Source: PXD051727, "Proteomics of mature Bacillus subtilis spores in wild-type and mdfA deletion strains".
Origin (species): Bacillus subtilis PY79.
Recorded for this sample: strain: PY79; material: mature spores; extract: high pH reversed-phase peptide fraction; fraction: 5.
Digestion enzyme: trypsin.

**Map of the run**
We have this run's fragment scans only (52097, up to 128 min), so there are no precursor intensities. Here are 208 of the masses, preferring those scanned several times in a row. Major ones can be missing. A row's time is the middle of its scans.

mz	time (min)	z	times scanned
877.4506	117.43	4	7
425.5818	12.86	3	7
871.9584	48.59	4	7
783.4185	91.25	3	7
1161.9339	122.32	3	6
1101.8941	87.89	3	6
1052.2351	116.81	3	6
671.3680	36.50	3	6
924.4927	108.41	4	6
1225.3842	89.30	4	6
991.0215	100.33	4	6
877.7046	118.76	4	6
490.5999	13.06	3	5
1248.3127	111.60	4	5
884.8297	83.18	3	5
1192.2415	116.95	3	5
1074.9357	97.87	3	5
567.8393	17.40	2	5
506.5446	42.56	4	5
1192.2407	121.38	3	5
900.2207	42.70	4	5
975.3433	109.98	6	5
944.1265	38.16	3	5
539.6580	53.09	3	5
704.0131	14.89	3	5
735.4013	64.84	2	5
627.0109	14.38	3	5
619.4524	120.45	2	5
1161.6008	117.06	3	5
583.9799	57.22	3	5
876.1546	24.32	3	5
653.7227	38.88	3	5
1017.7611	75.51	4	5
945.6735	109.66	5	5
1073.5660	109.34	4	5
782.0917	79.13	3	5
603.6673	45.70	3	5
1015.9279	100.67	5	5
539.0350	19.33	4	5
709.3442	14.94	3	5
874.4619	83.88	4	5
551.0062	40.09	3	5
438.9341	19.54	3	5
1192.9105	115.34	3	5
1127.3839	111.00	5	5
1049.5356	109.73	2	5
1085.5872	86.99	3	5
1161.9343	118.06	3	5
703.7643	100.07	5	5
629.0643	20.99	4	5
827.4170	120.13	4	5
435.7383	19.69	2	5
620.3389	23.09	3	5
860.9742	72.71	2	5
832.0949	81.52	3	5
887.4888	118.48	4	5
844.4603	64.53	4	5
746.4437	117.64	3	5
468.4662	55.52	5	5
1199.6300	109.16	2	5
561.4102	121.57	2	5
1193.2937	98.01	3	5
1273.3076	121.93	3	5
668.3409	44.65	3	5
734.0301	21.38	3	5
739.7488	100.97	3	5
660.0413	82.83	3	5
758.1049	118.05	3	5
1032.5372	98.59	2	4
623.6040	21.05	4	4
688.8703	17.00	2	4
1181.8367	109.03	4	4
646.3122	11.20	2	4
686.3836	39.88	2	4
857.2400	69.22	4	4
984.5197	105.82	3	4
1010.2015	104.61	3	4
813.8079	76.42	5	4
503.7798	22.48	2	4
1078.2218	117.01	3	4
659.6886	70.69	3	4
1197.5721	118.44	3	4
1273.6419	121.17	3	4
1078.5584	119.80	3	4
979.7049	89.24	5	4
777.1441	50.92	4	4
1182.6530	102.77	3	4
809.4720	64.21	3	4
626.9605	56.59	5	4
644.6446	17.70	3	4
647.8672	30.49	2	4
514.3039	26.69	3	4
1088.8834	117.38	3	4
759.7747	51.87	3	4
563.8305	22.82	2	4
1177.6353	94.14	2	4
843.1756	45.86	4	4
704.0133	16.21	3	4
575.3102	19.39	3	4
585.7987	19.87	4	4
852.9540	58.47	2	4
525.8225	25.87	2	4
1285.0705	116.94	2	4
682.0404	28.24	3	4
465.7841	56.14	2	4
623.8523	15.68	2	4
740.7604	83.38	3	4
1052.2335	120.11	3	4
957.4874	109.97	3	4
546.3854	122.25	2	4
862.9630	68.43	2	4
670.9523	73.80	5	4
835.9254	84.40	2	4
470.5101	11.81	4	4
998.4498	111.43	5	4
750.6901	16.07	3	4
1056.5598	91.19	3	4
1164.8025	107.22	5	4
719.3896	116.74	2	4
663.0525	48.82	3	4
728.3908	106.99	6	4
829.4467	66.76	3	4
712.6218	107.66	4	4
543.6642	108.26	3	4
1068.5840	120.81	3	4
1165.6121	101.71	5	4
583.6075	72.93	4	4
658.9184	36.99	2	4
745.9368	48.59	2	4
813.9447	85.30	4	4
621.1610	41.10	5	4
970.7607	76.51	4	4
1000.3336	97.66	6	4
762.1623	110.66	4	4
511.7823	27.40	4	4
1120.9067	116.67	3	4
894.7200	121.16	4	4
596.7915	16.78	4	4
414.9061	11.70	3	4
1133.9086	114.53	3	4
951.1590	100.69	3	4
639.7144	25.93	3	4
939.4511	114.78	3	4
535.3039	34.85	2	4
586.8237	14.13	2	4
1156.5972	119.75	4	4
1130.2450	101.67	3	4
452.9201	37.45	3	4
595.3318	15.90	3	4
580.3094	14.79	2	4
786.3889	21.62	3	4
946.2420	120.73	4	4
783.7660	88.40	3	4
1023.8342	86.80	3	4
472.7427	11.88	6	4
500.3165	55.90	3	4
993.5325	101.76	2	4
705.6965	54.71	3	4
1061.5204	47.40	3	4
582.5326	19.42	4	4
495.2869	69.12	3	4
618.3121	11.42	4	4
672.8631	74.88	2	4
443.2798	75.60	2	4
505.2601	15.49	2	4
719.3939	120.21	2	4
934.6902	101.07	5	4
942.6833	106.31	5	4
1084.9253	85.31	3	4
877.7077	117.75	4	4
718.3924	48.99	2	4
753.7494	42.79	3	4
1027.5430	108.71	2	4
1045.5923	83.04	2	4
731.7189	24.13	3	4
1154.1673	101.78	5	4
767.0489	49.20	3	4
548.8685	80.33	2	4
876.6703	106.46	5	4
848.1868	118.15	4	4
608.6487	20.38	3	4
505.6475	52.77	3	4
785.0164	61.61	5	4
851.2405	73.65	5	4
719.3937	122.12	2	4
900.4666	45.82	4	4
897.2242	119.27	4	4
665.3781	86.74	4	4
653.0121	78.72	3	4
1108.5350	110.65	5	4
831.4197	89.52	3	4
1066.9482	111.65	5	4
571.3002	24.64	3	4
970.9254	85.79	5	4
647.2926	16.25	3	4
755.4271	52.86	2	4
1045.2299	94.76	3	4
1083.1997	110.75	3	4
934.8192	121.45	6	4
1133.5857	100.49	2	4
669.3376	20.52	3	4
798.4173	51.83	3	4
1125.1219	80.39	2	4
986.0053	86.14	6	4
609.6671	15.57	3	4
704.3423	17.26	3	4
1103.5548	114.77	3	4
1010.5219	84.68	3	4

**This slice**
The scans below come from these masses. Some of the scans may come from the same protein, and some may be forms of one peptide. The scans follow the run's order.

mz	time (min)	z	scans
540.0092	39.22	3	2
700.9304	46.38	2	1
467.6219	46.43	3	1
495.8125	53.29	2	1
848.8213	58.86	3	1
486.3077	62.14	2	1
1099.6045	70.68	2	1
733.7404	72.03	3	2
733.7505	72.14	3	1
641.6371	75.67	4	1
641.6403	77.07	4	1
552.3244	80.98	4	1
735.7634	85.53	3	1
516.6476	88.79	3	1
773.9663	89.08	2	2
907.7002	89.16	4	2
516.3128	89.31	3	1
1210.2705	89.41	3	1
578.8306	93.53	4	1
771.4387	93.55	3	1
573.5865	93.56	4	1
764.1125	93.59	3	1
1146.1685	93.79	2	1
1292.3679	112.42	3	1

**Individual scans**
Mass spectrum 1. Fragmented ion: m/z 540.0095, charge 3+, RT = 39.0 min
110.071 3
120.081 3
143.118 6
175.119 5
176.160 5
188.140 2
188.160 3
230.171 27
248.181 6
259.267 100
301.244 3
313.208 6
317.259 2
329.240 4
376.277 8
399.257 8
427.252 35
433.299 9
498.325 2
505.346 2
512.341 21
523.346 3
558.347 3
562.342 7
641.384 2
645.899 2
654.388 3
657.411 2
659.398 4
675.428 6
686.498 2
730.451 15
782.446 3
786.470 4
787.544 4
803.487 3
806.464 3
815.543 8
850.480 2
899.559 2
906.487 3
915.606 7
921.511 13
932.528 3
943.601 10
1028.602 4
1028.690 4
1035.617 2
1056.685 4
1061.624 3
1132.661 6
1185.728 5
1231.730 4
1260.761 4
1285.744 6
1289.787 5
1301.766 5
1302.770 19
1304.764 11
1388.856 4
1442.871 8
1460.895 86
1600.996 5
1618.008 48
Interpreted peaks:
376.28	y1
433.30	y2
562.34	y3
675.43	y4
803.49	y5
932.53	y6
1289.79	y7
329.24	b1
686.50	b2
815.54	b3
943.60	b4
1056.69	b5
1185.73	b6
657.41	y4-H2O
301.24	a1
787.54	a3
915.61	a4
1028.69	a5
230.17	cleaved tag
Call: [+229.1629]-VK[+229.1629]EQLEGK[+229.1629]
ID confidence: high, 90%

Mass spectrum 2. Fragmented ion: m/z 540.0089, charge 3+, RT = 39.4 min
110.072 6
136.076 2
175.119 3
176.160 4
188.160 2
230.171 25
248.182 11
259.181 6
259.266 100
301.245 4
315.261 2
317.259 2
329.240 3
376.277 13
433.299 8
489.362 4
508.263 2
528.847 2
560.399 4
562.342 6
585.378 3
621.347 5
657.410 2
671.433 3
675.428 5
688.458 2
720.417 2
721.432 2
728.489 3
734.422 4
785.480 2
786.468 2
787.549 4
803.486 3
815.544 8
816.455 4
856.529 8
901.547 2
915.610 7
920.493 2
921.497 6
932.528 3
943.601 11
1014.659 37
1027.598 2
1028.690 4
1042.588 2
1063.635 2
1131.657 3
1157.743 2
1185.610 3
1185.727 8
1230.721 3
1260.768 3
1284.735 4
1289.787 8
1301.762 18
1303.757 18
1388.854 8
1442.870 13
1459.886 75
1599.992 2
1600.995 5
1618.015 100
Same precursor as scan 1 and at about the same time. Recurring here: scan 1's b6, y1, y2, y3, y4, y5, y6 and y7.
Interpreted peaks:
376.28	y1
433.30	y2
562.34	y3
675.43	y4
803.49	y5
932.53	y6
1289.79	y7
329.24	b1
815.54	b3
943.60	b4
528.85	b5++
1185.73	b6
657.41	y4-H2O
785.48	y5-H2O
301.25	a1
787.55	a3
915.61	a4
1618.02	precursor
230.17	cleaved tag
Call: [+229.1629]-VK[+229.1629]EQLEGK[+229.1629]
ID confidence: high, 90%

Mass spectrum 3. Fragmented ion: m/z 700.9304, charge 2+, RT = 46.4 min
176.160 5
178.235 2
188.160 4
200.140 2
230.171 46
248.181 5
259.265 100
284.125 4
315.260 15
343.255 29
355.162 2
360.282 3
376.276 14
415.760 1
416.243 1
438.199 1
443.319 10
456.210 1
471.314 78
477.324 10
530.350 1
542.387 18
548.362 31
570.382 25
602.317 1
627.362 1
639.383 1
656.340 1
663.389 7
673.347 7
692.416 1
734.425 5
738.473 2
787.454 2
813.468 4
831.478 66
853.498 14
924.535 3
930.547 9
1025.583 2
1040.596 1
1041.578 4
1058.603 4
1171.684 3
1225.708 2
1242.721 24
Interpreted peaks:
376.28	y1
477.32	y2
548.36	y3
663.39	y4
734.43	y5
831.48	y6
416.24	y6++
930.55	y7
1058.60	y8
343.26	b1
471.31	b2
570.38	b3
738.47	b5
853.50	b6
924.54	b7
1025.58	b8
530.35	y3-H2O
813.47	y6-H2O
1040.60	y8-H2O
1041.58	y8-NH3
315.26	a1
443.32	a2
542.39	a3
692.42	precursor-NH3++
284.13	int(PAD)
355.16	int(PADA)
456.21	int(PADAT)
230.17	cleaved tag
Call: [+229.1629]-LQVPADATK[+229.1629]
ID confidence: very high, 99%

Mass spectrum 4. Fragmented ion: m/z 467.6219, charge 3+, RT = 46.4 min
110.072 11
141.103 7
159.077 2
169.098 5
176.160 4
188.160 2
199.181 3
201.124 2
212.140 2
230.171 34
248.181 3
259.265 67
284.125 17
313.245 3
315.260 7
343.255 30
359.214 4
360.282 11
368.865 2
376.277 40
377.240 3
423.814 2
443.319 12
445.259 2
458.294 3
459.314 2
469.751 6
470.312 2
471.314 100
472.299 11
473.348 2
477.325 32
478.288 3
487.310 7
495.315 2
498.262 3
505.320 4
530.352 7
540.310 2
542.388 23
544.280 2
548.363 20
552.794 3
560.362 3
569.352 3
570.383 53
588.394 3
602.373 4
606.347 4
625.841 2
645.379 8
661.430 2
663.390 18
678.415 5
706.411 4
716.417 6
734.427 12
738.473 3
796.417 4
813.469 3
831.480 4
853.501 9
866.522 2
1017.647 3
The same neutral mass as scan 3, at another charge and at about the same time. The peaks in common include scan 3's b5, b6, y1, y2, y3, y4, y5 and y6.
Interpreted peaks:
376.28	y1
477.33	y2
548.36	y3
663.39	y4
734.43	y5
831.48	y6
343.26	b1
471.31	b2
570.38	b3
738.47	b5
853.50	b6
459.31	y2-H2O
530.35	y3-H2O
645.38	y4-H2O
716.42	y5-H2O
813.47	y6-H2O
315.26	a1
443.32	a2
542.39	a3
141.10	int(PA-CO)
169.10	int(PA)
284.13	int(PAD)
230.17	cleaved tag
Call: [+229.1629]-LQVPADATK[+229.1629]
ID confidence: very high, 99%

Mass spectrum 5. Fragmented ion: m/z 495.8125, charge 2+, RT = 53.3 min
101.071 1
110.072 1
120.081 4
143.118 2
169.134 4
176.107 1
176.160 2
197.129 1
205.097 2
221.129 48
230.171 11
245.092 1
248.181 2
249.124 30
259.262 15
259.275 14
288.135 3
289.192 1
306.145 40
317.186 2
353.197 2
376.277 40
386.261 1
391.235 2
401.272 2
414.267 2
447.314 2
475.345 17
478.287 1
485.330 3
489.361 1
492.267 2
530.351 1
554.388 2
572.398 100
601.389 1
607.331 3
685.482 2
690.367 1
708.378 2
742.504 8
Interpreted peaks:
376.28	y1
475.35	y2
572.40	y3
685.48	y4
742.50	y5
249.12	b2
306.15	b3
554.39	y3-H2O
288.14	b3-H2O
221.13	a2
169.13	int(PV-CO)
197.13	int(PV)
205.10	int(FG)
120.08	immonium F
230.17	cleaved tag
Call: TFGLPVK[+229.1629]
ID confidence: very high, 98%

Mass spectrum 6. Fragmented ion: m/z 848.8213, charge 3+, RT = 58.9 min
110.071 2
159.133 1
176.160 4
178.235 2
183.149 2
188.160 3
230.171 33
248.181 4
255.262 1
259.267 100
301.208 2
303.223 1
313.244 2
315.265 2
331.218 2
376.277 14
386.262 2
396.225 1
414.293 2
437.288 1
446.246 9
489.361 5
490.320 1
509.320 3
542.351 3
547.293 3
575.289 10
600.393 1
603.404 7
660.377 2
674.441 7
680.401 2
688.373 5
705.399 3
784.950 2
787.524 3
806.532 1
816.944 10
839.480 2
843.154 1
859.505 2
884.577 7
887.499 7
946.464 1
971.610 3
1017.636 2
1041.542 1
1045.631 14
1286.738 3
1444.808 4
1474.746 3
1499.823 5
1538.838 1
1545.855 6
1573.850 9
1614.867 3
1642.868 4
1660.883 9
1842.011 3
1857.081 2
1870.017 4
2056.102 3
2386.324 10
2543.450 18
Interpreted peaks:
376.28	y1
489.36	y2
603.40	y3
674.44	y4
787.52	y5
884.58	y6
971.61	y7
1499.82	y13
1857.08	y14
331.22	b1
446.25	b2
575.29	b3
688.37	b4
1045.63	b5
1286.74	b8
1444.81	b10
1573.85	b11
1660.88	b12
2056.10	b16
1642.87	b12-H2O
303.22	a1
547.29	a3
660.38	a4
1017.64	a5
1545.86	a11
843.15	precursor-NH3+++
396.23	int(PLAN)
542.35	int(K[+229.1629]PS)
600.39	int(EIK[+229.1629])
230.17	cleaved tag
Call: [+229.1629]-TDEIK[+229.1629]PSGTGESPLANIK[+229.1629]
ID confidence: very high, 99%

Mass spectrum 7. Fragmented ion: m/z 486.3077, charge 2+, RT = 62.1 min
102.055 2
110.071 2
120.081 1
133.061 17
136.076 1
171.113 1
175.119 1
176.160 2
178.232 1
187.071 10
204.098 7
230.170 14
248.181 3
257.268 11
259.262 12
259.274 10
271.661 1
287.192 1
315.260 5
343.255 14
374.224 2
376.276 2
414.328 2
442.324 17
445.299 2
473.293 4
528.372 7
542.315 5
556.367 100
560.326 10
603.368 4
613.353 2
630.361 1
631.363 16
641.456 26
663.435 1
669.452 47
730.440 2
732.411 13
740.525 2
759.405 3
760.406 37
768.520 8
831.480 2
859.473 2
Interpreted peaks:
133.06	y1
204.10	y2
343.26	b1
442.32	b2
556.37	b3
669.45	b4
768.52	b5
187.07	y2-NH3
315.26	a1
414.33	a2
528.37	a3
641.46	a4
740.53	a5
171.11	int(VA)
230.17	cleaved tag
Call: [+229.1629]-LVNIVAN
ID confidence: very high, 99%

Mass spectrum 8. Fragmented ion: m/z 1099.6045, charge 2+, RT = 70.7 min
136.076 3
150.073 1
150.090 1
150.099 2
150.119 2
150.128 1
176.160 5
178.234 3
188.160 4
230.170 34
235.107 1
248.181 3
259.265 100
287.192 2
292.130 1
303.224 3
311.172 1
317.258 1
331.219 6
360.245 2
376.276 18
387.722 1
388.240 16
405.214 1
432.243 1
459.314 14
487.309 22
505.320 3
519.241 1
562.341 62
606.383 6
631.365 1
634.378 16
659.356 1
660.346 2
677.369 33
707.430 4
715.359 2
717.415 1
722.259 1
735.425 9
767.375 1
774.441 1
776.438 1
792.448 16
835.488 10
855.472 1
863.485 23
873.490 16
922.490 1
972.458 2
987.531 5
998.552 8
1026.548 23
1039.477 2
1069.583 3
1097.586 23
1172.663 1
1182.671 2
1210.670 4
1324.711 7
Interpreted peaks:
376.28	y1
505.32	y2
562.34	y3
677.37	y4
776.44	y5
873.49	y6
987.53	y7
331.22	b1
388.24	b2
487.31	b3
634.38	b4
735.43	b5
792.45	b6
863.49	b7
1026.55	b8
1097.59	b9
1210.67	b10
1324.71	b11
659.36	y4-H2O
660.35	y4-NH3
855.47	y6-H2O
717.42	b5-H2O
774.44	b6-H2O
303.22	a1
360.25	a2
459.31	a3
606.38	a4
707.43	a5
835.49	a7
998.55	a8
1069.58	a9
1182.67	a10
235.11	int(AY)
292.13	int(GAY)
311.17	int(NPV)
405.21	int(GVFT)
136.08	immonium Y
230.17	cleaved tag
Call: [+229.1629]-TGVFTGAYAINPVN[+0.9840]GEK[+229.1629] as its M+1 isotope
ID confidence: high, 90%

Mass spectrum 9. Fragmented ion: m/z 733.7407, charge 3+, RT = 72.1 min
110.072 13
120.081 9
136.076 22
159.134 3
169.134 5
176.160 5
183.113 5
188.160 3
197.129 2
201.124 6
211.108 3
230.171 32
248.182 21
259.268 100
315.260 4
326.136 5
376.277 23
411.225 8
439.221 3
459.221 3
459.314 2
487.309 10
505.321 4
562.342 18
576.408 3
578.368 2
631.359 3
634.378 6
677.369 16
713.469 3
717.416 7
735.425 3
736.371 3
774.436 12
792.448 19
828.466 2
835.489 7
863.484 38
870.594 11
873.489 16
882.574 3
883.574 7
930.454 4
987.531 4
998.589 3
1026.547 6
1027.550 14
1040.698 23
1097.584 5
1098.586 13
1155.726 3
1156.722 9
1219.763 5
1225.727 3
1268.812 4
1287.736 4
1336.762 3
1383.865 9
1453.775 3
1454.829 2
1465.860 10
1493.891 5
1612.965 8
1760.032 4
Interpreted peaks:
376.28	y1
505.32	y2
562.34	y3
677.37	y4
873.49	y6
987.53	y7
487.31	b3
634.38	b4
735.43	b5
792.45	b6
863.48	b7
1026.55	b8
1097.58	b9
717.42	b5-H2O
774.44	b6-H2O
459.31	a3
835.49	a7
120.08	immonium F
136.08	immonium Y
230.17	cleaved tag
1027.55	b8 13C
1098.59	b9 13C
Call: [+229.1629]-TGVFTGAYAINPVN[+0.9840]GEK[+229.1629] as its M+2 isotope
ID confidence: high, 90%

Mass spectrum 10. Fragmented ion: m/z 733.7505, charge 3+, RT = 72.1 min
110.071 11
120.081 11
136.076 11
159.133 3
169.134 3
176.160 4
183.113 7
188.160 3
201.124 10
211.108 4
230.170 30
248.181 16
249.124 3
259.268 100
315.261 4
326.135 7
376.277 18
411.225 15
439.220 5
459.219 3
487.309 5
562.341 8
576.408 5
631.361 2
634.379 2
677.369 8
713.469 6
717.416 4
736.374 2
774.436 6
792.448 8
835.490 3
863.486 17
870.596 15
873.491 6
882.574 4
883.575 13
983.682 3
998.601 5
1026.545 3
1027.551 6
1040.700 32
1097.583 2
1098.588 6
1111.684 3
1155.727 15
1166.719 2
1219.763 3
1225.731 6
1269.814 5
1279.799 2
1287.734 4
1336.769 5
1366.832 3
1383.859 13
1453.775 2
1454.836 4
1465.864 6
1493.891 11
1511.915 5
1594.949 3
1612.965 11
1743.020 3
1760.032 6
Interpreted peaks:
376.28	y1
562.34	y3
677.37	y4
873.49	y6
487.31	b3
634.38	b4
792.45	b6
863.49	b7
1026.55	b8
1097.58	b9
717.42	b5-H2O
774.44	b6-H2O
835.49	a7
120.08	immonium F
136.08	immonium Y
230.17	cleaved tag
1027.55	b8 13C
1098.59	b9 13C
Call: [+229.1629]-TGVFTGAYAINPVN[+0.9840]GEK[+229.1629] as its M+2 isotope
ID confidence: high, 90%

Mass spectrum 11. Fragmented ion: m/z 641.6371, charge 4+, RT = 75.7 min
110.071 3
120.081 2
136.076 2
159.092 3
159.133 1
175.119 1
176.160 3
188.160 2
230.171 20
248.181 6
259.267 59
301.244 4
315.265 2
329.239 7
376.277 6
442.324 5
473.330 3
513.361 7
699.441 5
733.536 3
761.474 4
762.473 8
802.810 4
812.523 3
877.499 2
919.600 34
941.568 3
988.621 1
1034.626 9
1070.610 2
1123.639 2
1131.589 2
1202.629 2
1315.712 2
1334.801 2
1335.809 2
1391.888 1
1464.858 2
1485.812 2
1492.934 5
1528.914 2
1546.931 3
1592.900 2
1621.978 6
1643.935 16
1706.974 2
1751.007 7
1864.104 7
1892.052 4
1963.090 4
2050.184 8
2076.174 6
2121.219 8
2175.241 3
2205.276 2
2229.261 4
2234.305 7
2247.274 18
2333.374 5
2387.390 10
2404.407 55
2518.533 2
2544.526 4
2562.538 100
Interpreted peaks:
376.28	y1
733.54	y2
919.60	y4
1034.63	y5
1391.89	y6
1492.93	y7
1621.98	y8
1751.01	y9
1864.10	y10
2050.18	y11
2121.22	y12
2234.31	y13
329.24	b1
442.32	b2
513.36	b3
699.44	b4
812.52	b5
941.57	b6
1070.61	b7
1528.91	b9
1643.94	b10
301.24	a1
2562.54	precursor
159.09	immonium W
230.17	cleaved tag
Call: [+229.1629]-VIAWLEETK[+229.1629]N[+0.9840]GEK[+229.1629]K[+229.1629] as its M+1 isotope
ID confidence: high, 90%

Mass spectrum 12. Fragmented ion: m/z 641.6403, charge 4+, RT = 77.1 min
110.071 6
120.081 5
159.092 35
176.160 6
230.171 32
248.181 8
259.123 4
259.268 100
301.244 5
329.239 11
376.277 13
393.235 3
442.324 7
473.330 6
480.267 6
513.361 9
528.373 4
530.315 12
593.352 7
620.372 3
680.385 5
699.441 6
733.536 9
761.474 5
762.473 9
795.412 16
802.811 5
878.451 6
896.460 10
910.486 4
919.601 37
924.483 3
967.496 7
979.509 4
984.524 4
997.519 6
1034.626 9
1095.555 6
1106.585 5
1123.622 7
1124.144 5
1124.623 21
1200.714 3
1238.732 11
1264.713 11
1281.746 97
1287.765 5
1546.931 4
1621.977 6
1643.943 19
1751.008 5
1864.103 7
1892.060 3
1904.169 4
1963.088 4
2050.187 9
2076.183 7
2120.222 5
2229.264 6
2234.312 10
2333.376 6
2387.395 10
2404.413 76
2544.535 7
Interpreted peaks:
376.28	y1
733.54	y2
919.60	y4
1034.63	y5
1621.98	y8
1751.01	y9
1864.10	y10
2050.19	y11
2234.31	y13
329.24	b1
442.32	b2
513.36	b3
699.44	b4
1643.94	b10
301.24	a1
530.32	int(K[+229.1629]N[+0.9840]G)
159.09	immonium W
230.17	cleaved tag
Call: [+229.1629]-VIAWLEETK[+229.1629]N[+0.9840]GEK[+229.1629]K[+229.1629] as its M+1 isotope
ID confidence: high, 90%

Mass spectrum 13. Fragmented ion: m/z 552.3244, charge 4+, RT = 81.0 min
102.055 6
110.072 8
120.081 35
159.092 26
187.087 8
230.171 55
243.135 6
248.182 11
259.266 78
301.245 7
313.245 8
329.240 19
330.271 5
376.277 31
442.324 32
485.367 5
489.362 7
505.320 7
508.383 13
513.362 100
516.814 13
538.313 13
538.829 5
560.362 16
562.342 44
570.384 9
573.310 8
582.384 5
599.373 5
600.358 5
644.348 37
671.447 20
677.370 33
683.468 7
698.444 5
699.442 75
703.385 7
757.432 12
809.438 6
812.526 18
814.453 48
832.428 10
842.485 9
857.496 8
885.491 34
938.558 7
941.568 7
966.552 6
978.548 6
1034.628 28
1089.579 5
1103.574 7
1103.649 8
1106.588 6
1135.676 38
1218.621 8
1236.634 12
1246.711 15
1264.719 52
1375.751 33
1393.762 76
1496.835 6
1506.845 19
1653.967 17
Interpreted peaks:
376.28	y1
505.32	y2
562.34	y3
677.37	y4
1034.63	y5
1135.68	y6
1264.72	y7
1393.76	y8
1506.85	y9
329.24	b1
442.32	b2
513.36	b3
699.44	b4
812.53	b5
941.57	b6
1246.71	y7-H2O
1375.75	y8-H2O
301.25	a1
485.37	a3
671.45	a4
243.14	int(LE)
703.39	int(ETK[+229.1629]N[+0.9840])
102.06	immonium E
159.09	immonium W
230.17	cleaved tag
Call: [+229.1629]-VIAWLEETK[+229.1629]N[+0.9840]GEK[+229.1629] as its M+1 isotope
ID confidence: high, 90%

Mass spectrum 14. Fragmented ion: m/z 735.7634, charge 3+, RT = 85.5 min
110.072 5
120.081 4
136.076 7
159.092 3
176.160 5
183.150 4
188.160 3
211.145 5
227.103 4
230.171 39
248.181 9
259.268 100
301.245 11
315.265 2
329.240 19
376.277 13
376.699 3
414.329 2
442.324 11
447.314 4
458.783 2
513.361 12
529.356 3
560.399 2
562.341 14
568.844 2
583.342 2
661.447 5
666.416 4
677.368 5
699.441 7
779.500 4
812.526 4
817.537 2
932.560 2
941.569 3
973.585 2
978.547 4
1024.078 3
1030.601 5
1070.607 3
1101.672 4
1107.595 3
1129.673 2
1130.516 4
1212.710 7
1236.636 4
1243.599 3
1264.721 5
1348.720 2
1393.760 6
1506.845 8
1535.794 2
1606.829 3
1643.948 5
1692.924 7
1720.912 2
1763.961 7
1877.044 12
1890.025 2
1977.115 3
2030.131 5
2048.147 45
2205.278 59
Interpreted peaks:
376.28	y1
562.34	y3
677.37	y4
1264.72	y7
1393.76	y8
1506.85	y9
1692.92	y10
1763.96	y11
1877.04	y12
329.24	b1
442.32	b2
513.36	b3
699.44	b4
812.53	b5
941.57	b6
1070.61	b7
1643.95	b10
301.25	a1
414.33	a2
2205.28	precursor
159.09	immonium W
230.17	cleaved tag
Call: [+229.1629]-VIAWLEETK[+229.1629]N[+0.9840]GEK[+229.1629]
ID confidence: very high, 99%

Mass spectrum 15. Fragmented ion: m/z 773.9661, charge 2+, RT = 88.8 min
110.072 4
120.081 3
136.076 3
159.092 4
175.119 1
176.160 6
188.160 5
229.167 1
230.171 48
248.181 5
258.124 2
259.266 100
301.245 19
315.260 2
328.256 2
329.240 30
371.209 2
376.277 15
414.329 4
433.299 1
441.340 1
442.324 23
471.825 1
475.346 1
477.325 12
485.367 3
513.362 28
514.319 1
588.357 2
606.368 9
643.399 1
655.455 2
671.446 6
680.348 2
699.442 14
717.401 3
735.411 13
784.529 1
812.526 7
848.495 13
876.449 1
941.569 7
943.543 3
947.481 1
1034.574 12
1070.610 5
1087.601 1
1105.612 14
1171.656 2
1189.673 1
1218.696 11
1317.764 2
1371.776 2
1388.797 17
Relative to scan 14, the neutral mass is about 658.35 Da lighter. Shared peaks include scan 14's b1, b2, b3, b4, b5, b6, b7 and y1. Moved by the same mass: scan 14's y7 to 606.37 (y3 here), y8 to 735.41 (y4 here), y9 to 848.50 (y5 here), y10 to 1034.57 (y6 here), y11 to 1105.61 (y7 here).
Interpreted peaks:
376.28	y1
477.33	y2
606.37	y3
735.41	y4
848.50	y5
1034.57	y6
1105.61	y7
1218.70	y8
329.24	b1
442.32	b2
513.36	b3
699.44	b4
812.53	b5
941.57	b6
1070.61	b7
1171.66	b8
588.36	y3-H2O
717.40	y4-H2O
1087.60	y7-H2O
301.25	a1
414.33	a2
485.37	a3
671.45	a4
784.53	a5
258.12	int(AW)
371.21	int(IAW)
159.09	immonium W
230.17	cleaved tag
Call: [+229.1629]-VIAWLEETK[+229.1629]
ID confidence: very high, 99%

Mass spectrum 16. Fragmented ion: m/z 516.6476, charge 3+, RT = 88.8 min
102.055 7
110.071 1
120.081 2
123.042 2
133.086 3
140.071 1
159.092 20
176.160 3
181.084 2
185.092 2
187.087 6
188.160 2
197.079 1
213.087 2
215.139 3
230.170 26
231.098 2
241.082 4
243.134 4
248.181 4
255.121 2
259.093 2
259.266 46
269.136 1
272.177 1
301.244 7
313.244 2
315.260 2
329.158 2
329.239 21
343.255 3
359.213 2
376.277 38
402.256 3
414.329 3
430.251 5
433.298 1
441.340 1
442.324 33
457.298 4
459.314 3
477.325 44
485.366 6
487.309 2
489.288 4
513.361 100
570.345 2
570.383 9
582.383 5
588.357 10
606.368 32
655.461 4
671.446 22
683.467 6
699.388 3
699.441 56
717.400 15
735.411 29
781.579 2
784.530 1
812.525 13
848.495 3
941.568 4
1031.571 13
Interpreted peaks:
376.28	y1
477.33	y2
606.37	y3
735.41	y4
848.50	y5
329.24	b1
442.32	b2
513.36	b3
699.44	b4
812.53	b5
941.57	b6
459.31	y2-H2O
588.36	y3-H2O
717.40	y4-H2O
301.24	a1
414.33	a2
485.37	a3
671.45	a4
784.53	a5
213.09	int(ET-H2O)
215.14	int(LE-CO)
231.10	int(ET)
241.08	int(EE-H2O)
243.13	int(LE)
259.09	int(EE)
102.06	immonium E
159.09	immonium W
230.17	cleaved tag
Call: [+229.1629]-VIAWLEETK[+229.1629] as its M+1 isotope
ID confidence: very high, 99%

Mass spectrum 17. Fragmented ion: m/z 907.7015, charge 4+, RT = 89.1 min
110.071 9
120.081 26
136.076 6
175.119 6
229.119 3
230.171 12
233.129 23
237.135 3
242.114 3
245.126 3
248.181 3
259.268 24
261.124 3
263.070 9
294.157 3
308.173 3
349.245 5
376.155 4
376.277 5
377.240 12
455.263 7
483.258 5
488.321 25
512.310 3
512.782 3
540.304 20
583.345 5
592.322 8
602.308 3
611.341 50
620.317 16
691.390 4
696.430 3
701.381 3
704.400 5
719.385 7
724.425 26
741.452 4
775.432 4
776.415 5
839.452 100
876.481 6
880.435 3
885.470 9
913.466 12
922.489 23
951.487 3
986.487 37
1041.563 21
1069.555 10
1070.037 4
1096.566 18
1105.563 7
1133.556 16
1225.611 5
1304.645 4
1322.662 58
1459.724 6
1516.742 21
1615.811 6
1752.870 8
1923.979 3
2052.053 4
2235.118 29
Interpreted peaks:
175.12	y1
488.32	y4
704.40	y6
775.43	y7
876.48	y8
1096.57	y10
1225.61	y11
1322.66	y12
1459.72	y13
1516.74	y14
1615.81	y15
1752.87	y16
2235.12	y22
377.24	b1
540.30	b2
611.34	b3
724.43	b4
839.45	b5
986.49	b6
1133.56	b7
245.13	y2-NH3
1304.65	y12-H2O
922.49	b6-CH4SO
1069.56	b7-CH4SO
349.25	a1
512.31	a2
583.35	a3
696.43	a4
1105.56	a7
229.12	int(LD)
233.13	int(PY-CO)
237.14	int(HV)
242.11	int(PSG)
261.12	int(PY)
263.07	int(DM[+15.9949])
294.16	int(HVG)
308.17	int(GLH)
376.16	int(LDM[+15.9949])
483.26	int(PSGAGL)
110.07	immonium H
120.08	immonium F
136.08	immonium Y
230.17	cleaved tag
Call: [+229.1629]-FYALDM[+15.9949]FPYPSGAGLHVGHPEGYTATDILSR
ID confidence: very high, 99%

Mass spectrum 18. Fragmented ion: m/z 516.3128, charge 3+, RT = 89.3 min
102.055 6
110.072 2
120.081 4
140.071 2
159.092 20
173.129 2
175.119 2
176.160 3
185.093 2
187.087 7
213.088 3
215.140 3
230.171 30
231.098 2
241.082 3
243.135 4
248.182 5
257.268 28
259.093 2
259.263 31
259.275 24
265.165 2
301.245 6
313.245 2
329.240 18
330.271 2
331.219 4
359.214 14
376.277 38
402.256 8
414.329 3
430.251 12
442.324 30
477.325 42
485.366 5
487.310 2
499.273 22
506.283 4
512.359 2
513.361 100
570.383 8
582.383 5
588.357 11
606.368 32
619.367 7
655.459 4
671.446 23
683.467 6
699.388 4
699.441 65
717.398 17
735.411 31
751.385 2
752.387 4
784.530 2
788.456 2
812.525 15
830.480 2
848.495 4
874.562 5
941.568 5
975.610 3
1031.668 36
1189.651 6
The same neutral mass as scan 15, in a different charge state. The peaks in common include scan 15's b4, b5, b6, y1, y2, y3, y4 and y5.
Interpreted peaks:
376.28	y1
477.33	y2
606.37	y3
735.41	y4
848.50	y5
329.24	b1
442.32	b2
513.36	b3
699.44	b4
812.53	b5
941.57	b6
588.36	y3-H2O
717.40	y4-H2O
830.48	y5-H2O
301.25	a1
414.33	a2
485.37	a3
671.45	a4
784.53	a5
213.09	int(ET-H2O)
215.14	int(LE-CO)
231.10	int(ET)
241.08	int(EE-H2O)
243.14	int(LE)
259.09	int(EE)
102.06	immonium E
159.09	immonium W
230.17	cleaved tag
Call: [+229.1629]-VIAWLEETK[+229.1629]
ID confidence: very high, 99%

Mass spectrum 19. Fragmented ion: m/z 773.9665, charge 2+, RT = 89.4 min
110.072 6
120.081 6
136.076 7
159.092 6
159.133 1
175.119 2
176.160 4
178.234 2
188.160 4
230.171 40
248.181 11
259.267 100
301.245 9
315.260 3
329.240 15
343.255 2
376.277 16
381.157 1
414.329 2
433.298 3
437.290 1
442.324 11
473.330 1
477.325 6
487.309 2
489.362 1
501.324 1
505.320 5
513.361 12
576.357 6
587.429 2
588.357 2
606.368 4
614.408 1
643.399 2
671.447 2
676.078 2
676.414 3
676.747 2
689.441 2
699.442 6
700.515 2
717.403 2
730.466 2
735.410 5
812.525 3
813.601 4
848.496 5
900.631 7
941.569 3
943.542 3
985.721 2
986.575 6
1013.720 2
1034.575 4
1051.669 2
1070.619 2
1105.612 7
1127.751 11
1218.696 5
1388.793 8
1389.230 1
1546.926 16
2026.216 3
Same precursor as scan 15. Recurring here: scan 15's y1, y2, y3, y4, y5, y6, y7 and y8.
Interpreted peaks:
376.28	y1
477.33	y2
606.37	y3
735.41	y4
848.50	y5
1034.58	y6
1105.61	y7
1218.70	y8
329.24	b1
442.32	b2
513.36	b3
699.44	b4
812.53	b5
941.57	b6
1070.62	b7
588.36	y3-H2O
717.40	y4-H2O
301.25	a1
414.33	a2
671.45	a4
1546.93	precursor
159.09	immonium W
230.17	cleaved tag
Call: [+229.1629]-VIAWLEETK[+229.1629]
ID confidence: very high, 99%

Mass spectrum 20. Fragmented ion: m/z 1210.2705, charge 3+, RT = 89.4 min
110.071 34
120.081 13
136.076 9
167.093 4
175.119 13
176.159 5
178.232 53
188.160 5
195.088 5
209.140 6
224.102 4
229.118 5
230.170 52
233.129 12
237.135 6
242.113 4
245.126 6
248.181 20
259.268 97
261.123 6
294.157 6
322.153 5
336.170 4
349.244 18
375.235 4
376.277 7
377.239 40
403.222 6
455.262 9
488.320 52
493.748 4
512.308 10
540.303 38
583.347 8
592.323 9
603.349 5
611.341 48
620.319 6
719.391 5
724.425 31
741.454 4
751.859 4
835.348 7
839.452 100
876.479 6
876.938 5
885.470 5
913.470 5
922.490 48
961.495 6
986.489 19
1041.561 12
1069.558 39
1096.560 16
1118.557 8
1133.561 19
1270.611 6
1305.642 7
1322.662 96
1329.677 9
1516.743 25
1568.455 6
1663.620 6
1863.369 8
Interpreted peaks:
175.12	y1
375.24	y3
488.32	y4
603.35	y5
876.48	y8
1096.56	y10
1322.66	y12
1516.74	y14
876.94	y16++
377.24	b1
540.30	b2
611.34	b3
724.43	b4
839.45	b5
986.49	b6
1133.56	b7
245.13	y2-NH3
1305.64	y12-NH3
922.49	b6-CH4SO
1069.56	b7-CH4SO
1329.68	b9-CH4SO
349.24	a1
512.31	a2
583.35	a3
167.09	int(GH-CO)
195.09	int(GH)
209.14	int(HV-CO)
224.10	int(PSG-H2O)
229.12	int(LD)
233.13	int(PY-CO)
237.14	int(HV)
242.11	int(PSG)
261.12	int(PY)
294.16	int(HVG)
110.07	immonium H
120.08	immonium F
136.08	immonium Y
230.17	cleaved tag
Call: [+229.1629]-FYALDM[+15.9949]FPYPSGAGLHVGHPEGYTATDILSR as its M+1 isotope
ID confidence: very high, 99%

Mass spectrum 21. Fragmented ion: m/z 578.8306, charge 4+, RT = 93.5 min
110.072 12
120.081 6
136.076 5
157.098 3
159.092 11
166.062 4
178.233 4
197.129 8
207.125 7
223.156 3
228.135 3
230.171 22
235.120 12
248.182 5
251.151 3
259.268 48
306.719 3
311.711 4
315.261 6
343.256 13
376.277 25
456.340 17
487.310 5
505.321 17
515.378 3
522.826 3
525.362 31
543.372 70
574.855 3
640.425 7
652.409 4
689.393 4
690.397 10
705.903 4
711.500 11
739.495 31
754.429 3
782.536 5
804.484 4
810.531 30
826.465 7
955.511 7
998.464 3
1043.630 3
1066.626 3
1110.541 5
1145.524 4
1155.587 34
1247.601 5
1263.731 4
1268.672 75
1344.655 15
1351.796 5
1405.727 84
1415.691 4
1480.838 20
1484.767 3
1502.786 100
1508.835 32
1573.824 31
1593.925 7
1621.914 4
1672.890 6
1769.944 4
Interpreted peaks:
376.28	y1
505.32	y2
804.48	y4
1155.59	y7
1268.67	y8
1405.73	y9
1502.79	y10
1573.82	y11
1672.89	y12
1769.94	y13
343.26	b1
456.34	b2
543.37	b3
640.43	b4
739.50	b5
810.53	b6
522.83	b8++
690.40	b11++
1508.84	b12
1621.91	b13
487.31	y2-H2O
1484.77	y10-H2O
525.36	b3-H2O
315.26	a1
515.38	a3
711.50	a5
782.54	a6
1480.84	a12
1593.93	a13
197.13	int(PV)
207.13	int(PH-CO)
223.16	int(HL-CO)
235.12	int(PH)
251.15	int(HL)
110.07	immonium H
159.09	immonium W
230.17	cleaved tag
Call: [+229.1629]-LLSPVAPHLAEELWEK[+229.1629] with a sodium ion in place of a proton (+21.982 Da) (unlocalised)
ID confidence: high, 90%

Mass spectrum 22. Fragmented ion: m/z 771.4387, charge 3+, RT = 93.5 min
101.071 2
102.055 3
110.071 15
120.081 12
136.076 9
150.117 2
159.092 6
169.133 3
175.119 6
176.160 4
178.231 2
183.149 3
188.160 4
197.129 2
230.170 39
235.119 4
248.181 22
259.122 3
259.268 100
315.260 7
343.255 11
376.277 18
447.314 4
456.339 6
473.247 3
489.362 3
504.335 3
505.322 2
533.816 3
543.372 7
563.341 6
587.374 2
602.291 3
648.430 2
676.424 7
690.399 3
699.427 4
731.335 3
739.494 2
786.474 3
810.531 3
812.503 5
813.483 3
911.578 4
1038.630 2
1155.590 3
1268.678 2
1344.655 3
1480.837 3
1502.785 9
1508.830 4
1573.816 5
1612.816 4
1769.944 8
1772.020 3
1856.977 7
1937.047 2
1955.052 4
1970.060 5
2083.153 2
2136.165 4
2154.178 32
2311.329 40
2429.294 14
Same neutral mass as scan 21, at another charge and at about the same time. The peaks in common include scan 21's b12, y1, y2, y7, y8, y10, y11 and y13.
Interpreted peaks:
376.28	y1
505.32	y2
1155.59	y7
1268.68	y8
1502.79	y10
1573.82	y11
1769.94	y13
1856.98	y14
1970.06	y15
343.26	b1
456.34	b2
543.37	b3
739.49	b5
810.53	b6
690.40	b11++
1508.83	b12
1937.05	b15
786.47	y4-H2O
315.26	a1
1480.84	a12
102.06	immonium E
110.07	immonium H
159.09	immonium W
230.17	cleaved tag
Call: [+229.1629]-LLSPVAPHLAEELWEK[+229.1629] and a sodium ion in place of a proton (+21.982 Da), position not fixed by the fragments
ID confidence: high, 90%

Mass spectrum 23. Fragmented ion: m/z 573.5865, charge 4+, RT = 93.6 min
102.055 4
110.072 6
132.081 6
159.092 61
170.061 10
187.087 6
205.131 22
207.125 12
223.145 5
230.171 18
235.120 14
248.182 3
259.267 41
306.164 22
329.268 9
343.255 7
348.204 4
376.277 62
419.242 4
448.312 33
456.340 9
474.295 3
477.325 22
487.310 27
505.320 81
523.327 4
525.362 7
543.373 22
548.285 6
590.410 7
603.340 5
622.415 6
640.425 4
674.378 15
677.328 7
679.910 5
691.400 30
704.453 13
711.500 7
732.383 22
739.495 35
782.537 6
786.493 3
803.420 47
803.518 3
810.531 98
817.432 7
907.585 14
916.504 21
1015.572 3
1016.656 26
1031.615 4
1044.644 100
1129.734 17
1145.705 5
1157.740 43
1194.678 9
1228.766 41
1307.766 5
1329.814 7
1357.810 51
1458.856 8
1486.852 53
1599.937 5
Interpreted peaks:
376.28	y1
505.32	y2
691.40	y3
343.26	b1
456.34	b2
543.37	b3
640.43	b4
739.50	b5
810.53	b6
907.59	b7
1044.64	b8
1228.77	b10
1357.81	b11
1486.85	b12
1599.94	b13
487.31	y2-H2O
674.38	y3-NH3
916.50	y5-NH3
525.36	b3-H2O
622.42	b4-H2O
711.50	a5
782.54	a6
1016.66	a8
1329.81	a11
1458.86	a12
207.13	int(PH-CO)
235.12	int(PH)
348.20	int(PHL)
419.24	int(APHL)
548.29	int(PHLAE)
677.33	int(PHLAEE)
102.06	immonium E
110.07	immonium H
159.09	immonium W
230.17	cleaved tag
Call: [+229.1629]-LLSPVAPHLAEELWEK[+229.1629] as its M+1 isotope
ID confidence: very high, 99%

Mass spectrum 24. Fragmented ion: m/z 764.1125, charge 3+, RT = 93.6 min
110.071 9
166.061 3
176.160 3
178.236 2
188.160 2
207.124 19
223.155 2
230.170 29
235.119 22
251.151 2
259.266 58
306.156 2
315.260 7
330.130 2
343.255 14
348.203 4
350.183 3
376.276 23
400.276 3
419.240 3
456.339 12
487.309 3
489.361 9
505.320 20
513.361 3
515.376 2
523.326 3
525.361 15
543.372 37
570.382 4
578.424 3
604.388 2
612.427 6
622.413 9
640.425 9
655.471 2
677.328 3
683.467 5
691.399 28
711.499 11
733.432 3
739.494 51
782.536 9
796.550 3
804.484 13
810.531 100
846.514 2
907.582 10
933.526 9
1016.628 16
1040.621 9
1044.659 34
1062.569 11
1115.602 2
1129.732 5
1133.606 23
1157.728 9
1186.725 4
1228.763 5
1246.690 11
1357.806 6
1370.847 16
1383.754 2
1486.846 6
Compared with scan 21, the neutral mass is about 21.98 Da lighter. Shared peaks include scan 21's b2, b3, b4, b5, b6, y1, y2 and y4. Moved by the same mass: scan 21's b12 to 1486.85, y7 to 1133.61, y8 to 1246.69, y9 to 1383.75.
Interpreted peaks:
376.28	y1
505.32	y2
691.40	y3
804.48	y4
933.53	y5
1062.57	y6
1133.61	y7
1246.69	y8
1383.75	y9
343.26	b1
456.34	b2
543.37	b3
640.43	b4
739.49	b5
810.53	b6
907.58	b7
1157.73	b9
1228.76	b10
1357.81	b11
1486.85	b12
487.31	y2-H2O
1115.60	y7-H2O
525.36	b3-H2O
622.41	b4-H2O
315.26	a1
515.38	a3
612.43	a4
711.50	a5
782.54	a6
1129.73	a9
207.12	int(PH-CO)
223.16	int(HL-CO)
235.12	int(PH)
251.15	int(HL)
306.16	int(APH)
330.13	int(AEE)
348.20	int(PHL)
419.24	int(APHL)
677.33	int(PHLAEE)
110.07	immonium H
230.17	cleaved tag
Call: [+229.1629]-LLSPVAPHLAEELWEK[+229.1629]
ID confidence: very high, 99%
Probable second peptide in the scan: [+229.1629]-LGLGLIEDIK[+229.1629] (2+), giving b2 400.28, y2 489.36, b3 513.36, b4 570.38, y3 604.39, b5 683.47, y4 733.43, b6 796.55, y5 846.51, y7 1016.63, b8 1040.62, y9 1186.73

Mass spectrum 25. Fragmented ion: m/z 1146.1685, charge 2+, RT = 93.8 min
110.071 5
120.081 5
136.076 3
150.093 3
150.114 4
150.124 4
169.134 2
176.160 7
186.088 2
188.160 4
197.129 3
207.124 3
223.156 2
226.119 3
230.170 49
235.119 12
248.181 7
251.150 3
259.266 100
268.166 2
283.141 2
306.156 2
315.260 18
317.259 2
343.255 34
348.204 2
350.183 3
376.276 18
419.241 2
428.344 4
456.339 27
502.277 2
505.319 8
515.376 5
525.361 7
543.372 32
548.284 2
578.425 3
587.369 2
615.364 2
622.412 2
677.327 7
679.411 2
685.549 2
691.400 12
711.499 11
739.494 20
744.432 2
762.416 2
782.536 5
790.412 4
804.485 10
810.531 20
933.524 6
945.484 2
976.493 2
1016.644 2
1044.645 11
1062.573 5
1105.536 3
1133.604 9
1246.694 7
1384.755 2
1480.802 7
Interpreted peaks:
376.28	y1
505.32	y2
691.40	y3
804.49	y4
933.52	y5
1062.57	y6
1133.60	y7
1246.69	y8
1480.80	y10
343.26	b1
456.34	b2
543.37	b3
739.49	b5
810.53	b6
1044.65	b8
679.41	b11++
525.36	b3-H2O
622.41	b4-H2O
315.26	a1
428.34	a2
515.38	a3
711.50	a5
782.54	a6
1016.64	a8
169.13	int(PV-CO)
197.13	int(PV)
207.12	int(PH-CO)
223.16	int(HL-CO)
235.12	int(PH)
251.15	int(HL)
268.17	int(PVA)
306.16	int(APH)
348.20	int(PHL)
419.24	int(APHL)
502.28	int(PVAPH)
548.28	int(PHLAE)
615.36	int(PVAPHL)
677.33	int(PHLAEE)
110.07	immonium H
230.17	cleaved tag
Call: [+229.1629]-LLSPVAPHLAEELWEK[+229.1629] as its M+1 isotope
ID confidence: very high, 99%

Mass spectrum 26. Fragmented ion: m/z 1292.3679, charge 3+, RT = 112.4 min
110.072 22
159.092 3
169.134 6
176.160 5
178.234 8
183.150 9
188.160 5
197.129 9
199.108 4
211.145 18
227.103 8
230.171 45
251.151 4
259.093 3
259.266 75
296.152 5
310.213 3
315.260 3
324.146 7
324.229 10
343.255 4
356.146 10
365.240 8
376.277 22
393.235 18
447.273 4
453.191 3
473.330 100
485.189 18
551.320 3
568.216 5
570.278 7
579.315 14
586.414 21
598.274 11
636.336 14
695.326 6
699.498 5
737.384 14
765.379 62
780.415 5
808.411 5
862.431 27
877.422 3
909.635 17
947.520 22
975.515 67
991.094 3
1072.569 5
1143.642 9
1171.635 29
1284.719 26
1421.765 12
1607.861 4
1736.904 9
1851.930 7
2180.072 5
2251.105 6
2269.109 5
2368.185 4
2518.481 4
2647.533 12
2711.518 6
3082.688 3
Interpreted peaks:
376.28	y1
473.33	y2
586.41	y3
699.50	y4
909.64	y6
393.24	b1
579.32	b2
636.34	b3
765.38	b4
862.43	b5
975.52	b6
1072.57	b7
1171.64	b8
1284.72	b9
1607.86	b11
1736.90	b12
1851.93	b13
2269.11	b18
2368.19	b19
2180.07	b17-H2O
2251.11	b18-H2O
365.24	a1
551.32	a2
737.38	a4
947.52	a6
1143.64	a8
169.13	int(PV-CO)
183.15	int(PI-CO)
197.13	int(PV)
199.11	int(EP-CO)
211.15	int(PI)
227.10	int(EP)
251.15	int(IH)
259.09	int(EE)
296.15	int(HW-CO)
310.21	int(IPV)
324.15	int(HW)
324.23	int(LPL)
356.15	int(PEE)
447.27	int(PVIH)
453.19	int(HWE)
485.19	int(PEEE)
568.22	int(HWED)
598.27	int(PEEEL)
695.33	int(PEEELP)
110.07	immonium H
159.09	immonium W
230.17	cleaved tag
Call: [+229.1629]-YWGEPIPVIHWEDGTSTAVPEEELPLILPK[+229.1629] as its M+1 isotope
ID confidence: very high, 99%

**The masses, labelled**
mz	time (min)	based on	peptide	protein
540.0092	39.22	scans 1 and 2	[+229.1629]-VK[+229.1629]EQLEGK[+229.1629]	leuS
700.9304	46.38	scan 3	[+229.1629]-LQVPADATK[+229.1629]	leuS
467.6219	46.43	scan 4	[+229.1629]-LQVPADATK[+229.1629]	leuS
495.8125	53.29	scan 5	TFGLPVK[+229.1629]	leuS
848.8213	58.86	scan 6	[+229.1629]-TDEIK[+229.1629]PSGTGESPLANIK[+229.1629]	leuS
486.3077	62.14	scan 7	[+229.1629]-LVNIVAN	leuS
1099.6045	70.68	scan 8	[+229.1629]-TGVFTGAYAINPVN[+0.9840]GEK[+229.1629] as its M+1 isotope	leuS
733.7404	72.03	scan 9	[+229.1629]-TGVFTGAYAINPVN[+0.9840]GEK[+229.1629] as its M+2 isotope	leuS
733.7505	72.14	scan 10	[+229.1629]-TGVFTGAYAINPVN[+0.9840]GEK[+229.1629] as its M+2 isotope	leuS
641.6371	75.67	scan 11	[+229.1629]-VIAWLEETK[+229.1629]N[+0.9840]GEK[+229.1629]K[+229.1629] as its M+1 isotope	leuS
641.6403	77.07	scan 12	[+229.1629]-VIAWLEETK[+229.1629]N[+0.9840]GEK[+229.1629]K[+229.1629] as its M+1 isotope	leuS
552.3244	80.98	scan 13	[+229.1629]-VIAWLEETK[+229.1629]N[+0.9840]GEK[+229.1629] as its M+1 isotope	leuS
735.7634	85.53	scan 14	[+229.1629]-VIAWLEETK[+229.1629]N[+0.9840]GEK[+229.1629]	leuS
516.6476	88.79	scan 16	[+229.1629]-VIAWLEETK[+229.1629] as its M+1 isotope	leuS
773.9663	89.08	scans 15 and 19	[+229.1629]-VIAWLEETK[+229.1629]	leuS
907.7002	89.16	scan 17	[+229.1629]-FYALDM[+15.9949]FPYPSGAGLHVGHPEGYTATDILSR	leuS
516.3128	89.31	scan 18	[+229.1629]-VIAWLEETK[+229.1629]	leuS
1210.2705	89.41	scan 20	[+229.1629]-FYALDM[+15.9949]FPYPSGAGLHVGHPEGYTATDILSR as its M+1 isotope	leuS
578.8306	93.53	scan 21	[+229.1629]-LLSPVAPHLAEELWEK[+229.1629] with a sodium ion in place of a proton (+21.982 Da) (unlocalised)	leuS
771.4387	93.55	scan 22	[+229.1629]-LLSPVAPHLAEELWEK[+229.1629] and a sodium ion in place of a proton (+21.982 Da), position not fixed by the fragments	leuS
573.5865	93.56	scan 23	[+229.1629]-LLSPVAPHLAEELWEK[+229.1629] as its M+1 isotope	leuS
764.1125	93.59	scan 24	[+229.1629]-LLSPVAPHLAEELWEK[+229.1629]	leuS
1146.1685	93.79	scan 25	[+229.1629]-LLSPVAPHLAEELWEK[+229.1629] as its M+1 isotope	leuS
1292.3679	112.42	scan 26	[+229.1629]-YWGEPIPVIHWEDGTSTAVPEEELPLILPK[+229.1629] as its M+1 isotope	leuS

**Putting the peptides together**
- Scans 1, 2, 3, 4, 5, 6, 7, 8, 9, 10, 11, 12, 13, 14, 15, 16, 17, 18, 19, 20, 21, 22, 23, 24, 25 and 26: 12 peptides of Leucine--tRNA ligase (leuS, P36430). These scans cover residues 33-63, 301-317, 351-357, 394-407, 422-469, 704-719, 758-766, 779-786 and 798-804 of its 804 residues.